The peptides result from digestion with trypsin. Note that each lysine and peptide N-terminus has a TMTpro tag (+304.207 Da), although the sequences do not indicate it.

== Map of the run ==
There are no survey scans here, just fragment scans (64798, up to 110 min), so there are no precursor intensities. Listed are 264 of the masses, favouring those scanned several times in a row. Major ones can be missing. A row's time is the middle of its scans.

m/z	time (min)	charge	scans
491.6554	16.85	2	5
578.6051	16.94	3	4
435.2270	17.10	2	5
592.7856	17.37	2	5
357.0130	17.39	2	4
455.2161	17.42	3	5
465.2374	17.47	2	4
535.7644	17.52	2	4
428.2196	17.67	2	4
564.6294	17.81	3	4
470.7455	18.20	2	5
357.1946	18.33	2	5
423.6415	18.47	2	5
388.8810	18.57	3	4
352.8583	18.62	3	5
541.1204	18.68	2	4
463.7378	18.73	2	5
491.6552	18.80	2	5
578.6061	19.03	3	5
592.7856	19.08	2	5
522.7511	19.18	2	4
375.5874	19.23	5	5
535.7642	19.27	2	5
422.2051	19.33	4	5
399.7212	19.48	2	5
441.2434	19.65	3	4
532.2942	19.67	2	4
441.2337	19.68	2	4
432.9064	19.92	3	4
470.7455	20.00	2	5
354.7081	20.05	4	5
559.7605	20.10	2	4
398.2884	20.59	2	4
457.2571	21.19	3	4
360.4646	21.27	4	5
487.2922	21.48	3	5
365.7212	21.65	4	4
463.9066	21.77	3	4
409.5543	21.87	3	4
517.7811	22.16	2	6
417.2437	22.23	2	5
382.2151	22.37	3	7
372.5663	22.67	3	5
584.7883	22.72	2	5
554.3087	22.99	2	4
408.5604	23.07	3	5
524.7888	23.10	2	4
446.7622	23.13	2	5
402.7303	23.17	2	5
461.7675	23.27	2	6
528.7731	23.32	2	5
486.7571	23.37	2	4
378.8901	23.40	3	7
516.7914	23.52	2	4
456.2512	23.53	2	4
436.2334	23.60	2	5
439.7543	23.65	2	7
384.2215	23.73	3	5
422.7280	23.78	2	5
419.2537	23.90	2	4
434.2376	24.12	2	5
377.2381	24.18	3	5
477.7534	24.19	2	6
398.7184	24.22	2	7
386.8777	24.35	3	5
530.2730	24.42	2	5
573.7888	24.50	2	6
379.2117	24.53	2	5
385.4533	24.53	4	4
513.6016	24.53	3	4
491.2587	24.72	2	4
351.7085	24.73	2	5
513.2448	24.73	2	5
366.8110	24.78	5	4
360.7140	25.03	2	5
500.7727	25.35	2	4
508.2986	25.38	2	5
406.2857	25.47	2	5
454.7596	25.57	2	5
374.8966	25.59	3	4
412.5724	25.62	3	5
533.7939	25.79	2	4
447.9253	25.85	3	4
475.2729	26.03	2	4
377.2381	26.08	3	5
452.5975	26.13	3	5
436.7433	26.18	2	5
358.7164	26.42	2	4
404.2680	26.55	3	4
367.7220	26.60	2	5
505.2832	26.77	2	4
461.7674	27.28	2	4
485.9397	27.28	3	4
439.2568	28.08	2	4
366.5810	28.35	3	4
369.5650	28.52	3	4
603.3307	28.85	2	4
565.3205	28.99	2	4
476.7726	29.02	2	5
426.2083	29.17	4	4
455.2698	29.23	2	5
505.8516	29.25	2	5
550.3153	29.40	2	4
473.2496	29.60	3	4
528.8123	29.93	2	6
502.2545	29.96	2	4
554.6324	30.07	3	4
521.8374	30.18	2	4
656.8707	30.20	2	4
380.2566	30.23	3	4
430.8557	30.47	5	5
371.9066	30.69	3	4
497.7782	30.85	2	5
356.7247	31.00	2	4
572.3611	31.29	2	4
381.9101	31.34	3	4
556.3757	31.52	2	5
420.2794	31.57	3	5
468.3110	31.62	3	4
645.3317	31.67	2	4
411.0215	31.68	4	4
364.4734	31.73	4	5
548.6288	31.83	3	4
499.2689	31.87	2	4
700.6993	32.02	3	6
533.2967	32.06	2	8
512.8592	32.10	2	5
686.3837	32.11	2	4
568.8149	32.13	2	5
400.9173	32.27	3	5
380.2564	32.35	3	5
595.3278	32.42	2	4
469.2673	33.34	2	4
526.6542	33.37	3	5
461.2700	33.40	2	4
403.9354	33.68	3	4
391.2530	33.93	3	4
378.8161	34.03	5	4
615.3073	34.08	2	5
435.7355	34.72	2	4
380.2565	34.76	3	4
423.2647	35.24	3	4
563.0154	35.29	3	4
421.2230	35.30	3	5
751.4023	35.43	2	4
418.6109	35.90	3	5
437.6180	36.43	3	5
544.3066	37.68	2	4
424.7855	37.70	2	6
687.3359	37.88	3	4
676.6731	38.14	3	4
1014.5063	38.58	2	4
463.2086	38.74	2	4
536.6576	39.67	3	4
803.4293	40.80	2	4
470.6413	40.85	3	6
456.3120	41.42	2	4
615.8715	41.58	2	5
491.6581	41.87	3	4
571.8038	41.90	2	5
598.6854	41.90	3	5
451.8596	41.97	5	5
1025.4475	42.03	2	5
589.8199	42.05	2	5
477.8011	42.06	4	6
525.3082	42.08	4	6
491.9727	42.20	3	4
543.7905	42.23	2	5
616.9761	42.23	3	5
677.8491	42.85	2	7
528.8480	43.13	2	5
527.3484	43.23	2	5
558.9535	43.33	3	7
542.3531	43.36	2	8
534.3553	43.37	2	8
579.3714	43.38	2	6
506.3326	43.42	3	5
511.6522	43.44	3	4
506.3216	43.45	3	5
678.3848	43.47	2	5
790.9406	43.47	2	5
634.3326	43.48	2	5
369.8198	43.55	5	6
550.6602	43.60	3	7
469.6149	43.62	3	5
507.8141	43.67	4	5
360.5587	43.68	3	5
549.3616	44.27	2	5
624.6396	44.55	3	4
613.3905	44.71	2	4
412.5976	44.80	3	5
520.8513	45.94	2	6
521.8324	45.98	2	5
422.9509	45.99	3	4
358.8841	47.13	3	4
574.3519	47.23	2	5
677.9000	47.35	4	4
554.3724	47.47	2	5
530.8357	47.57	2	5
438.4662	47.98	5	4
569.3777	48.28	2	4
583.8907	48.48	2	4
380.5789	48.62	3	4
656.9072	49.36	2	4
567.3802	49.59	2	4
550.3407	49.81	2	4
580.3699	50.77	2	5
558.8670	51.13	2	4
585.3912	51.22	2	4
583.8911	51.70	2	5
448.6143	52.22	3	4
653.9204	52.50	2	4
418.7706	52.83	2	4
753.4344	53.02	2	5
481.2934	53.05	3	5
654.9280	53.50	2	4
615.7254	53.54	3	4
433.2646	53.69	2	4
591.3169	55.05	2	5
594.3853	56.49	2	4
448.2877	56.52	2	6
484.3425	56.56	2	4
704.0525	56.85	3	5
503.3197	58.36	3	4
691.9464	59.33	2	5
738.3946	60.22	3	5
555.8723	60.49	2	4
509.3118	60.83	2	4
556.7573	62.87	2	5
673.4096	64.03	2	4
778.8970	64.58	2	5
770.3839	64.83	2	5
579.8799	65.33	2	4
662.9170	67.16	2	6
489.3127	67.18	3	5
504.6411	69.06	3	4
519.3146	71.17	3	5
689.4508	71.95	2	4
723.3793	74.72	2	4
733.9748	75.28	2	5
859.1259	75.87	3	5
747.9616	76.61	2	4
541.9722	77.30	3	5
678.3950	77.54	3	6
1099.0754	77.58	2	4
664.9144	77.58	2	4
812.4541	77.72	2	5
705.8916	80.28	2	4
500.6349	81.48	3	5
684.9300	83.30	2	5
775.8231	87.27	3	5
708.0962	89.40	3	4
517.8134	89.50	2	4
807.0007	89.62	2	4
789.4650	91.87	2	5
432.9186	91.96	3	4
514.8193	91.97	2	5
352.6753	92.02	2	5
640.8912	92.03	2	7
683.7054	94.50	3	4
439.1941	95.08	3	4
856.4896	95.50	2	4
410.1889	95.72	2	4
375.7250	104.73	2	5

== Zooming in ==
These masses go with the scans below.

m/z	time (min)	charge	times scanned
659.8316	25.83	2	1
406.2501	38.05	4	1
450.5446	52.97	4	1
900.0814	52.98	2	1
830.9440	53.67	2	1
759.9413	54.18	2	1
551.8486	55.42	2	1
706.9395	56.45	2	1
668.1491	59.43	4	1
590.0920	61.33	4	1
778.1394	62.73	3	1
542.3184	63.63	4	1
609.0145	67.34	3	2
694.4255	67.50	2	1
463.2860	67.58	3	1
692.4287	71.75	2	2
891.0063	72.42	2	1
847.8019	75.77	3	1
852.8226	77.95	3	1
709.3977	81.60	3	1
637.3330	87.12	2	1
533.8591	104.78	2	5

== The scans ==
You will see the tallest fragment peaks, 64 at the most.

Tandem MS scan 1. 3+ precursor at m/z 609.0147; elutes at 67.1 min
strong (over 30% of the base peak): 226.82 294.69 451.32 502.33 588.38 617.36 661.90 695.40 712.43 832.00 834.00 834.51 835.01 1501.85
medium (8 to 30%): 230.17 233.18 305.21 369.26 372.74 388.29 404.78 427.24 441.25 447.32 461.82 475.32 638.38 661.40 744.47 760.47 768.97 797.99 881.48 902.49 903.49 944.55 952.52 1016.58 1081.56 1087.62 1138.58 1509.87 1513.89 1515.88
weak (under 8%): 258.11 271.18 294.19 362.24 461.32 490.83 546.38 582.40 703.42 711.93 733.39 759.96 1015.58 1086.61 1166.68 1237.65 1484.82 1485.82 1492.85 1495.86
Assigned peaks: internal-AEG (258.11) | y2^2 (294.69) | whole tag (305.21) | b1 (362.24) | y4^2 (372.74) | a2 (447.32) | y1 (451.32) | b2 (475.32) | y2 (588.38) | b3 (638.38) | b4 (695.40) | y4 (744.47) | b5 (881.48) | y6 (944.55) | b6 (952.52) | b7 (1081.56) | b8 (1138.58) | b9 (1237.65)
Top candidate: GLYGWAEGVHK, 0.99
Looks chimeric with: KALGIDDTLIR (3+), giving y4 (502.33) | y5 (617.36) | y8 (902.49) | y9 (1015.58) | y10 (1086.61)

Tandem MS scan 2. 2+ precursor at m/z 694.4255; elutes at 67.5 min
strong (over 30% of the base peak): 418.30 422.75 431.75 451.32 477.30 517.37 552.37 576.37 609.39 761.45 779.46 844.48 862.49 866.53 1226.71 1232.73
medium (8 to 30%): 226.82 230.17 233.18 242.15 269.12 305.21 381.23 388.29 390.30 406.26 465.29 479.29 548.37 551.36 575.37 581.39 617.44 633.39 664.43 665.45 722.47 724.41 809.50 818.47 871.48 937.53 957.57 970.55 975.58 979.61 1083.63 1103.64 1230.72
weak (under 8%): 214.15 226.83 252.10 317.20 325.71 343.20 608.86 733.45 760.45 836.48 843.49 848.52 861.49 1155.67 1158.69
Assigned peaks: whole tag (305.21) | a1 (390.30) | b1 (418.30) | y1 (451.32) | b2 (517.37) | y2 (552.37) | y3 (609.39) | b3 (664.43) | y4 (724.41) | b4-H2O (761.45) | b4 (779.46) | b5-H2O (818.47) | b5 (836.48) | y5 (871.48) | b6 (937.53) | y6 (970.55)
Top candidate: LVFDGTK, 0.99

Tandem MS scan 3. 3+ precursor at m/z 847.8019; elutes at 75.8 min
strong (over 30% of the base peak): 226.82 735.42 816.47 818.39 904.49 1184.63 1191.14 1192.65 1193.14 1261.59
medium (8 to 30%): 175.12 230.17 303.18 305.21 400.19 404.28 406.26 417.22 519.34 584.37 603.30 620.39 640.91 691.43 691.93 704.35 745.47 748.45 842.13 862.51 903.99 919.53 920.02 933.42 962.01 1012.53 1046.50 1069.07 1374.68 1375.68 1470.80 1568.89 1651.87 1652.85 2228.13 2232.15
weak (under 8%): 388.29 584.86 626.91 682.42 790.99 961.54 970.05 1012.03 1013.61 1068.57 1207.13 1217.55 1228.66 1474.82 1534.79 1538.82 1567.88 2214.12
Assigned peaks: y1 (175.12) | y2 (303.18) | whole tag (305.21) | y3-NH3 (400.19) | b1 (406.26) | y3 (417.22) | b2 (519.34) | b5^2 (584.37) | y4 (603.30) | b3 (620.39) | b6^2 (640.91) | b7-H2O^2 (682.42) | b7^2 (691.43) | b7^2 M+1 (691.93) | y5 (704.35) | b4 (735.42) | b8^2 (748.45) | y6 (818.39) | precursor-NH3^3 (842.13) | b10^2 (862.51) | y12^2 (903.99) | y12^2 M+1 (904.49) | b11^2 (919.53) | b11^2 M+1 (920.02) | y7 (933.42) | b12-NH3^2 (961.54) | b12^2 (970.05) | y14^2 (1012.03) | y14^2 M+1 (1012.53) | y8 (1046.50) | y15^2 (1068.57) | y15^2 M+1 (1069.07) | y10 (1261.59) | y11 (1374.68) | y11 M+1 (1375.68)
Top candidate: TLTDKLTNIDNTWNQR, 0.99

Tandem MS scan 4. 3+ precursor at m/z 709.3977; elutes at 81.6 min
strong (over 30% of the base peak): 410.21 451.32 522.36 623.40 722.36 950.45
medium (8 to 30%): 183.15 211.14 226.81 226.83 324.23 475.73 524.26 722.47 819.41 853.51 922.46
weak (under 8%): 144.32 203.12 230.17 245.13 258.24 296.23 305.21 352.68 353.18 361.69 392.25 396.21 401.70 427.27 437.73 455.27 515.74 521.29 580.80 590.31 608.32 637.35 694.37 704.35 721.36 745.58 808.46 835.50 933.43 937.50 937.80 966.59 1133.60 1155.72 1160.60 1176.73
Assigned peaks: internal-PI-CO (183.15) | internal-PI (211.14) | internal-IM (245.13) | whole tag (305.21) | internal-PII (324.23) | b1 (392.25) | y1 (451.32) | internal-MPII (455.27) | b2 (521.29) | y2 (522.36) | b3-H2O (590.31) | b3 (608.32) | y3 (623.40) | a4 (694.37) | b4-H2O (704.35) | b4 (722.36) | y4 (722.47) | b5 (819.41) | y5-H2O (835.50) | y5 (853.51) | a6 (922.46) | b6-NH3 (933.43) | b6 (950.45) | y6 (966.59) | b8 (1160.60) | y8 (1176.73)
Top candidate: SQ(+0.98)SNPMPIIMVTAK, 0.99

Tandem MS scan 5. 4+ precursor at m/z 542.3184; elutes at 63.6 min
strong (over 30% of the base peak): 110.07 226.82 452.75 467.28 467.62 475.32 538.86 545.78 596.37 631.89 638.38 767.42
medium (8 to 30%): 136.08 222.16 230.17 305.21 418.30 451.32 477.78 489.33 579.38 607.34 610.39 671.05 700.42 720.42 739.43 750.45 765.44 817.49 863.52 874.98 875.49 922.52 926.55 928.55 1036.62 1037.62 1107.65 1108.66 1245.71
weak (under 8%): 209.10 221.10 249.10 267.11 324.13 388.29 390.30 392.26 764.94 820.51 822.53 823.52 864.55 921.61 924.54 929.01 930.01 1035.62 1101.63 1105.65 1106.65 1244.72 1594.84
Assigned peaks: Imm-H (110.07) | Imm-Y (136.08) | internal-HA (209.10) | internal-EH-H2O (249.10) | internal-EH (267.11) | whole tag (305.21) | internal-HAD (324.13) | a1 (390.30) | b1 (418.30) | b5^2 (452.75) | y10^3 (467.28) | y10^3 M+1 (467.62) | b2 (475.32) | y6^2 (489.33) | y7^2 (538.86) | b7^2 (545.78) | y8^2 (596.37) | a3 (610.39) | y9^2 (631.89) | b3 (638.38) | y10^2 (700.42) | a4 (739.43) | y11^2 (764.94) | y11^2 M+1 (765.44) | b4 (767.42) | y5 (864.55) | y13^2 (874.98) | y13^2 M+1 (875.49)
Top candidate: LGYEHADVLSLGKR, 0.99

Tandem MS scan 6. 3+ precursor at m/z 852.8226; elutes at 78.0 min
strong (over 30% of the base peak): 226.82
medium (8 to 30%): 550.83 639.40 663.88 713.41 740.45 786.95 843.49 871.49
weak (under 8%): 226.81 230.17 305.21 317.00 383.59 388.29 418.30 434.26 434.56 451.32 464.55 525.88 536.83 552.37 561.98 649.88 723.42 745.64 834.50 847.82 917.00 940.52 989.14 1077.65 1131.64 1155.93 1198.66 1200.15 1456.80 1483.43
Assigned peaks: whole tag (305.21) | b1 (434.26) | y1 (451.32) | b4^2 (550.83) | y2 (552.37) | y3 (639.40) | b6^2 (663.88) | b7^2 (713.41) | y4-NH3 (723.42) | y4 (740.45) | b8^2 (786.95) | b9^2 (843.49) | y5 (871.49) | y7 (1131.64) | y10 (1456.80)
Top candidate: EAKYPEVFIMTSTK, 0.99

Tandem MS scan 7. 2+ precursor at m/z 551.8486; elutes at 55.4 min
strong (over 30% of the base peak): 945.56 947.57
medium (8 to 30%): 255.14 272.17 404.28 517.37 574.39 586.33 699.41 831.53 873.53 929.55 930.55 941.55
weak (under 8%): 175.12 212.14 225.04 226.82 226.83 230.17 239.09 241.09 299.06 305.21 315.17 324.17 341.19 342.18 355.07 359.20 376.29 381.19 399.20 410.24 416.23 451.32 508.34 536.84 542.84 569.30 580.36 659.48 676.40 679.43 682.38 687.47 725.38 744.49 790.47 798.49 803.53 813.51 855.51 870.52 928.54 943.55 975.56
Assigned peaks: y1 (175.12) | y2-NH3 (255.14) | y2 (272.17) | whole tag (305.21) | internal-GIGS (315.17) | y3-H2O (341.19) | y3-NH3 (342.18) | y3 (359.20) | a1 (376.29) | y4-NH3 (399.20) | b1 (404.28) | y4 (416.23) | b2 (517.37) | precursor-H2O^2 (542.84) | y6-NH3 (569.30) | b3 (574.39) | y6 (586.33) | a4 (659.48) | y7-NH3 (682.38) | b4 (687.47) | y7 (699.41) | b5 (744.49) | a6 (803.53) | b6-H2O (813.51) | b6 (831.53)
Top candidate: VIGIGSPR, 0.99

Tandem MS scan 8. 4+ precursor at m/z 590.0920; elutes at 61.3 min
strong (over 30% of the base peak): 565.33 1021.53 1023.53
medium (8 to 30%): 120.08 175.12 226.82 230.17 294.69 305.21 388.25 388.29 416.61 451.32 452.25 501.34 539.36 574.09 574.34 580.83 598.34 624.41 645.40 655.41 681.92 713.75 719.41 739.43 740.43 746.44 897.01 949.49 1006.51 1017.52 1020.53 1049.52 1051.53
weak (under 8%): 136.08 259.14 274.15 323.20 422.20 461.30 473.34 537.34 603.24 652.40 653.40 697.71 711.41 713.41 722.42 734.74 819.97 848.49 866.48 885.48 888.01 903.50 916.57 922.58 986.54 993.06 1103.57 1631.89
Assigned peaks: Imm-F (120.08) | y2^2 (294.69) | whole tag (305.21) | y3^2 (323.20) | y6^3 (416.61) | y1 (451.32) | b1 (452.25) | b2-CH4SO (501.34) | a2 (537.34) | y4^2 (539.36) | b2 (565.33) | precursor-CH4SO^4 (574.09) | precursor-CH4SO^4 M+1 (574.34) | y11^3 (598.34) | internal-PGFEDG (603.24) | y6^2 (624.41) | y3 (645.40) | b4-CH4SO (655.41) | y7^2 (681.92) | b4 (719.41) | y8^2 (746.44) | y9^2 (819.97) | y10^2 (848.49) | b5 (866.48) | y11-H2O^2 (888.01) | y11^2 (897.01) | b8-CH4SO (1103.57)
Top candidate: M(+15.99)IPGFEDGIKGHK, 0.99

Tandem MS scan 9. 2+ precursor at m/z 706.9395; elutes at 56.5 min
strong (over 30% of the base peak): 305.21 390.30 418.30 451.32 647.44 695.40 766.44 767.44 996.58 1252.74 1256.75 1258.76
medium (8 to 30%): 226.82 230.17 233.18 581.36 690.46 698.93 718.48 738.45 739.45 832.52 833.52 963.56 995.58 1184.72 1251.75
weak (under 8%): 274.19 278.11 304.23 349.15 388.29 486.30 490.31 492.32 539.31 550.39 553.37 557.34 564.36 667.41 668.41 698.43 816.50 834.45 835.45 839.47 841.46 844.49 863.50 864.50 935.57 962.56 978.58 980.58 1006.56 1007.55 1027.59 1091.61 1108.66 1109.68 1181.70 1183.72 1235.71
Assigned peaks: internal-YN (278.11) | whole tag (305.21) | internal-YNA (349.15) | a1 (390.30) | b1 (418.30) | y1 (451.32) | y2 (550.39) | a2 (553.37) | b2 (581.36) | y3 (647.44) | a3 (667.41) | b3 (695.40) | precursor-NH3^2 (698.43) | y4 (718.48) | a4 (738.45) | b4 (766.44) | b4 M+1 (767.44) | y5 (832.52) | b6 (962.56) | y6 (995.58)
Top candidate: IYNAPVK, 0.99

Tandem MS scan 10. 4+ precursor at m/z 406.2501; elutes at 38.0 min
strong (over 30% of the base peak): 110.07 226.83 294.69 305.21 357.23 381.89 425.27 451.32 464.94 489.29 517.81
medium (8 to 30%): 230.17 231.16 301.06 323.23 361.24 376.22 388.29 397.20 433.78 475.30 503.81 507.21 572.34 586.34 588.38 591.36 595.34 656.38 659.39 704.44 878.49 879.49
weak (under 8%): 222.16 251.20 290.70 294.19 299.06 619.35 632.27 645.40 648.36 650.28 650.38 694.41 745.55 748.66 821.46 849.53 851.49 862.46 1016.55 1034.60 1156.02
Assigned peaks: Imm-H (110.07) | b1^2 (231.16) | y2^2 (294.69) | whole tag (305.21) | b3^2 (361.24) | b4^2 (425.27) | y1 (451.32) | b5^2 (489.29) | b6^2 (517.81) | b7^2 (586.34) | y2 (588.38) | b2-NH3 (591.36) | y3 (645.40) | b3-NH3 (704.44) | b4 (849.53) | b6 (1034.60)
Top candidate: RFIQQGHK, 0.99

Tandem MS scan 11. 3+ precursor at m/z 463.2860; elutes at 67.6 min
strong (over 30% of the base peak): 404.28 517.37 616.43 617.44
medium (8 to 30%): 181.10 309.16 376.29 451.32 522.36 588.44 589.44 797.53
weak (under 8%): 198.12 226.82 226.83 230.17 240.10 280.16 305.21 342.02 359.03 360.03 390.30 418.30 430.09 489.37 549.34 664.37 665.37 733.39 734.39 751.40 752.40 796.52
The same neutral mass as scan 2, at another charge and at about the same time. Recurring here: that scan's b1, b2 and y1.
Assigned peaks: whole tag (305.21) | a1 (390.30) | b1 (418.30) | y1 (451.32) | a2 (489.37) | b2 (517.37)
Top candidate: LVFDGTK, 0.85

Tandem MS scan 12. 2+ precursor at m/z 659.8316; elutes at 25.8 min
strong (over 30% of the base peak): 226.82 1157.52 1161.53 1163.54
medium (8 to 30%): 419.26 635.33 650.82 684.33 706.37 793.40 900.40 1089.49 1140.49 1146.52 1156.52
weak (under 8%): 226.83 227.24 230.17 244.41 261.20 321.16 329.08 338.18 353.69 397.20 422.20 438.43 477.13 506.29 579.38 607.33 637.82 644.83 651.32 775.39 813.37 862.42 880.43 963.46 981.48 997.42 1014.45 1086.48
Assigned peaks: y2-NH3 (321.16) | y2 (338.18) | b1 (419.26) | y3-NH3 (422.20) | b2 (506.29) | a3 (607.33) | b3 (635.33) | precursor-H2O^2 (650.82) | precursor-NH3^2 (651.32) | y6 (684.33) | b4 (706.37) | b5-H2O (775.39) | b5 (793.40) | y7 (813.37) | b6-H2O (862.42) | b6 (880.43) | y8 (900.40) | b7-H2O (963.46) | b7 (981.48)
Top candidate: NSEASSTYR, 0.99

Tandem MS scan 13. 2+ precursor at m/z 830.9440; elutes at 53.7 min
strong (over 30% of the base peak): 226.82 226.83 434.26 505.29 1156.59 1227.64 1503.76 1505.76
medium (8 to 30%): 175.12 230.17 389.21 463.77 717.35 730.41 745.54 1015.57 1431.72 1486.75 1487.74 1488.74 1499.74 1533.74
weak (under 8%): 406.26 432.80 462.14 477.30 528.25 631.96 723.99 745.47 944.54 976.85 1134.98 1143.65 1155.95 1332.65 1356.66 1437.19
Assigned peaks: y1 (175.12) | y3 (389.21) | a1 (406.26) | b1 (434.26) | a2 (477.30) | b2 (505.29) | y6 (717.35) | b4 (730.41) | b6 (944.54) | b7 (1015.57) | b8 (1143.65) | y10 (1156.59) | y11 (1227.64) | b11 (1486.75) | b11 M+1 (1487.74) | b11 M+2 (1488.74)
Top candidate: EAPQTLAQEVDR, 0.99

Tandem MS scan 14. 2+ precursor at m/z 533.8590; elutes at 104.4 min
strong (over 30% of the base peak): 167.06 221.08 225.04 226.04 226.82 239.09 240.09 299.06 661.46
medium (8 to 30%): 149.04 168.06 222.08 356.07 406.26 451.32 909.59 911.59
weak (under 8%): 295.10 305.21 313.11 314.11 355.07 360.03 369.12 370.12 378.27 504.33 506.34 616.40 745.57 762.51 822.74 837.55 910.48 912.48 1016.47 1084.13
Assigned peaks: no ion series assigned
Top candidate: unassigned

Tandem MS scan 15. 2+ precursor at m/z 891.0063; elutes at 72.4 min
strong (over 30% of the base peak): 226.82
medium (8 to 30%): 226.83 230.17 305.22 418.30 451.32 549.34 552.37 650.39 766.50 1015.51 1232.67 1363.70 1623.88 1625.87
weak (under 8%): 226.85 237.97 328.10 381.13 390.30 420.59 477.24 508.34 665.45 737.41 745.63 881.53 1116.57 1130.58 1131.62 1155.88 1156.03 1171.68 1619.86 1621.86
Assigned peaks: whole tag (305.22) | a1 (390.30) | b1 (418.30) | y1 (451.32) | b2 (549.34) | y2 (552.37) | b3 (650.39) | y3 (665.45) | b4 (737.41) | y4 (766.50) | y5 (881.53) | b6 (1015.51) | b7 (1116.57) | y7 (1131.62) | y8 (1232.67) | y9 (1363.70)
Top candidate: LMTSYDTLTK, 0.99

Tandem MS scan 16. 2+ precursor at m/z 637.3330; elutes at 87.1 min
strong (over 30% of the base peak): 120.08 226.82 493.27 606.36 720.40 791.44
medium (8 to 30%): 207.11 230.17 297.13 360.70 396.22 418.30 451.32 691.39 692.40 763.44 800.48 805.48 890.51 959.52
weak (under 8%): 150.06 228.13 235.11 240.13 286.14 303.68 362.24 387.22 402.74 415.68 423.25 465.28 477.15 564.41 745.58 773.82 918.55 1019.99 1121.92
Assigned peaks: Imm-F (120.08) | y1 (150.06) | internal-SF-CO (207.11) | internal-IN (228.13) | internal-SF (235.11) | y2 (297.13) | b1 (362.24) | a2 (465.28) | b2 (493.27) | b3 (606.36) | b4 (720.40) | a5 (763.44) | b5 (791.44) | b7-H2O (959.52)
Top candidate: GMINAVSFM, 0.99

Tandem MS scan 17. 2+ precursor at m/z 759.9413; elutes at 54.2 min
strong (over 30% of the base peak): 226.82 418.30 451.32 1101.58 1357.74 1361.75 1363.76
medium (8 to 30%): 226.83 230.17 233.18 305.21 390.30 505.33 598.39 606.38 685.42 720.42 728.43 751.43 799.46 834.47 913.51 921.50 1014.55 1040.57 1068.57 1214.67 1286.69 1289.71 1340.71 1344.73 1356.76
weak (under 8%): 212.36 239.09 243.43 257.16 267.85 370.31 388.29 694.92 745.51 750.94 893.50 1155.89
Assigned peaks: whole tag (305.21) | a1 (390.30) | b1 (418.30) | y1 (451.32) | b2 (505.33) | y2 (598.39) | b3 (606.38) | y3 (685.42) | b4 (720.42) | precursor-H2O^2 (750.94) | precursor-NH3^2 (751.43) | y4 (799.46) | b5 (834.47) | a6 (893.50) | y5 (913.51) | b6 (921.50) | y6 (1014.55) | a7 (1040.57) | b7 (1068.57) | y7 (1101.58)
Top candidate: ISTNNSFK, 0.99

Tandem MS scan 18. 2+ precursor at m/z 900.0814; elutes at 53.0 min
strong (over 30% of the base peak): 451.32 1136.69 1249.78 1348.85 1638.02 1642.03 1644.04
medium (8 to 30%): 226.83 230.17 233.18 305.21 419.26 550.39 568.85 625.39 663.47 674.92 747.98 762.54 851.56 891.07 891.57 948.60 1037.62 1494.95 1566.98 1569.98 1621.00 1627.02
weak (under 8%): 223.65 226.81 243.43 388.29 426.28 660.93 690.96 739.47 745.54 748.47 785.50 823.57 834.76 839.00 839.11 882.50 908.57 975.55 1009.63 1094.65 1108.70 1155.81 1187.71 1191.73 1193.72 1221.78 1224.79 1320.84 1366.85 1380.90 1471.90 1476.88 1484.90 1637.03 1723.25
Assigned peaks: whole tag (305.21) | b1 (419.26) | y1 (451.32) | y2 (550.39) | b5^2 (568.85) | b6^2 (625.39) | y3 (663.47) | b7^2 (674.92) | y7^2 (690.96) | y4 (762.54) | a2 (823.57) | b2 (851.56) | precursor-H2O^2 (891.07) | precursor-H2O^2 M+1 (891.57) | b3 (908.57) | y6 (948.60) | a4 (1009.63) | b4 (1037.62) | a5 (1108.70) | b5 (1136.69) | a6 (1221.78) | b6 (1249.78) | b7 (1348.85) | y7 (1380.90)
Top candidate: NKGEVLVK, 0.99

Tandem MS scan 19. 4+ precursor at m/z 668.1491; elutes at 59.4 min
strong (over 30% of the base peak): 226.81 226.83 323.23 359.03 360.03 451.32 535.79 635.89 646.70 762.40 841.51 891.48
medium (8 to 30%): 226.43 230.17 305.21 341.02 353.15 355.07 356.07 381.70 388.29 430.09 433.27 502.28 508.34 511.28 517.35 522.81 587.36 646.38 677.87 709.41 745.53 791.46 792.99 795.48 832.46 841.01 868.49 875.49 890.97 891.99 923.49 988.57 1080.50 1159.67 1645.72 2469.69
Assigned peaks: whole tag (305.21) | b2 (433.27) | y1 (451.32) | y2 (508.34) | b5 (762.40) | y11^2 (792.99) | y12^2 (841.51) | b6 (875.49) | b7 (988.57)
Top candidate: GASQNIIPSSTGAAKAVGK, 0.90

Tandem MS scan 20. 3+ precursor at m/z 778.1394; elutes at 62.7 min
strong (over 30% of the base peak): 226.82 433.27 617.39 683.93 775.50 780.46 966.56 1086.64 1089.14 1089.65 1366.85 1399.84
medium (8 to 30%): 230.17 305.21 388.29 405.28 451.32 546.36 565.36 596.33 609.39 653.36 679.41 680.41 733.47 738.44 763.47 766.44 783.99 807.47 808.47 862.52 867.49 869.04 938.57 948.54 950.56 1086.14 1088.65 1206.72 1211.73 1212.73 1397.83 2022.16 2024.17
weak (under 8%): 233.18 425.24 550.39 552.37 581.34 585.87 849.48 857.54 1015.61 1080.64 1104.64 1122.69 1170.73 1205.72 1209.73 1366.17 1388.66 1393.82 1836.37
Assigned peaks: whole tag (305.21) | a1 (405.28) | b1 (433.27) | y1 (451.32) | y2 (552.37) | y5^2 (585.87) | b2 (596.33) | y3 (609.39) | b3 (653.36) | y7^2 (683.93) | y8^2 (733.47) | y4 (738.44) | b4 (766.44) | y9^2 (783.99) | b5-H2O (849.48) | b10^2 (862.52) | b5 (867.49) | y11^2 (869.04) | b6-H2O (948.54) | y12^2 (950.56) | b6 (966.56) | y5 (1170.73) | y7 (1366.85)
Top candidate: QYGITVPVKEGTK, 0.99
Looks chimeric with: QLAYPINK (2+), giving b2 (546.36) | y2 (565.36) | b3 (617.39) | y4 (775.50) | b4 (780.46) | y5 (938.57) | b7 (1104.64)

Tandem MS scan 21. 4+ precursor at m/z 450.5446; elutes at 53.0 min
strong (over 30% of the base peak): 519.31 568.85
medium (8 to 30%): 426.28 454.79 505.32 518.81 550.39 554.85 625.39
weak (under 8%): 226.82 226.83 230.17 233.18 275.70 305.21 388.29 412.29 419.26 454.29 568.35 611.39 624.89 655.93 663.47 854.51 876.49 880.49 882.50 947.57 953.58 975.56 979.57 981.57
Same neutral mass as scan 18, at another charge and at about the same time. Shared peaks include scan 18's b1, b5^2, b6^2, y2 and y3.
Assigned peaks: y2^2 (275.70) | whole tag (305.21) | b1 (419.26) | b2^2 (426.28) | b3^2 (454.79) | b4^2 (519.31) | y2 (550.39) | b5^2 (568.85) | b6^2 (625.39) | y3 (663.47)
Top candidate: NKGEVLVK, 0.99

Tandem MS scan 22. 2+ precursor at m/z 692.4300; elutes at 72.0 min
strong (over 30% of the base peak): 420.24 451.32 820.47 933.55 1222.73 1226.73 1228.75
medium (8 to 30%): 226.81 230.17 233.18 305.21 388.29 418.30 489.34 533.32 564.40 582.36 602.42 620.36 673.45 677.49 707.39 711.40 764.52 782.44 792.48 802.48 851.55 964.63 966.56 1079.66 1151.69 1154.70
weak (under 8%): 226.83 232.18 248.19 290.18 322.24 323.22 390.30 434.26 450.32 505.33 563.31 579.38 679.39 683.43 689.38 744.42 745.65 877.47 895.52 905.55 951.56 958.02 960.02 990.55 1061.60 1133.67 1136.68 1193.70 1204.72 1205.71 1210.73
Assigned peaks: whole tag (305.21) | a1 (390.30) | b1 (418.30) | y1 (451.32) | b2 (489.34) | y2 (582.36) | b3 (602.42) | b4 (673.45) | y3 (711.40) | y4 (782.44) | y5 (895.52) | y6 (966.56)
Top candidate: LALAEMK, 0.99

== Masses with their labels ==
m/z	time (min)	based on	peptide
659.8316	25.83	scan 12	NSEASSTYR
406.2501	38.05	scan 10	RFIQQGHK
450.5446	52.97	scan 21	NKGEVLVK
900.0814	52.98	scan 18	NKGEVLVK
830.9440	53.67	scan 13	EAPQTLAQEVDR
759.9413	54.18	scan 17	ISTNNSFK
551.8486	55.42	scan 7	VIGIGSPR
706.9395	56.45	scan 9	IYNAPVK
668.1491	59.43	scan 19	GASQNIIPSSTGAAKAVGK
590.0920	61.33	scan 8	M(+15.99)IPGFEDGIKGHK
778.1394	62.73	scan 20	QYGITVPVKEGTK
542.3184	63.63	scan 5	LGYEHADVLSLGKR
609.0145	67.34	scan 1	GLYGWAEGVHK
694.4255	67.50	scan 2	LVFDGTK
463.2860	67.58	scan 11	LVFDGTK
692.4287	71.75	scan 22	LALAEMK
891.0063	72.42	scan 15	LMTSYDTLTK
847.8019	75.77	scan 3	TLTDKLTNIDNTWNQR
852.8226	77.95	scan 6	EAKYPEVFIMTSTK
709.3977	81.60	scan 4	SQ(+0.98)SNPMPIIMVTAK
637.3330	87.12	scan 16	GMINAVSFM
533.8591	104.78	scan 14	unknown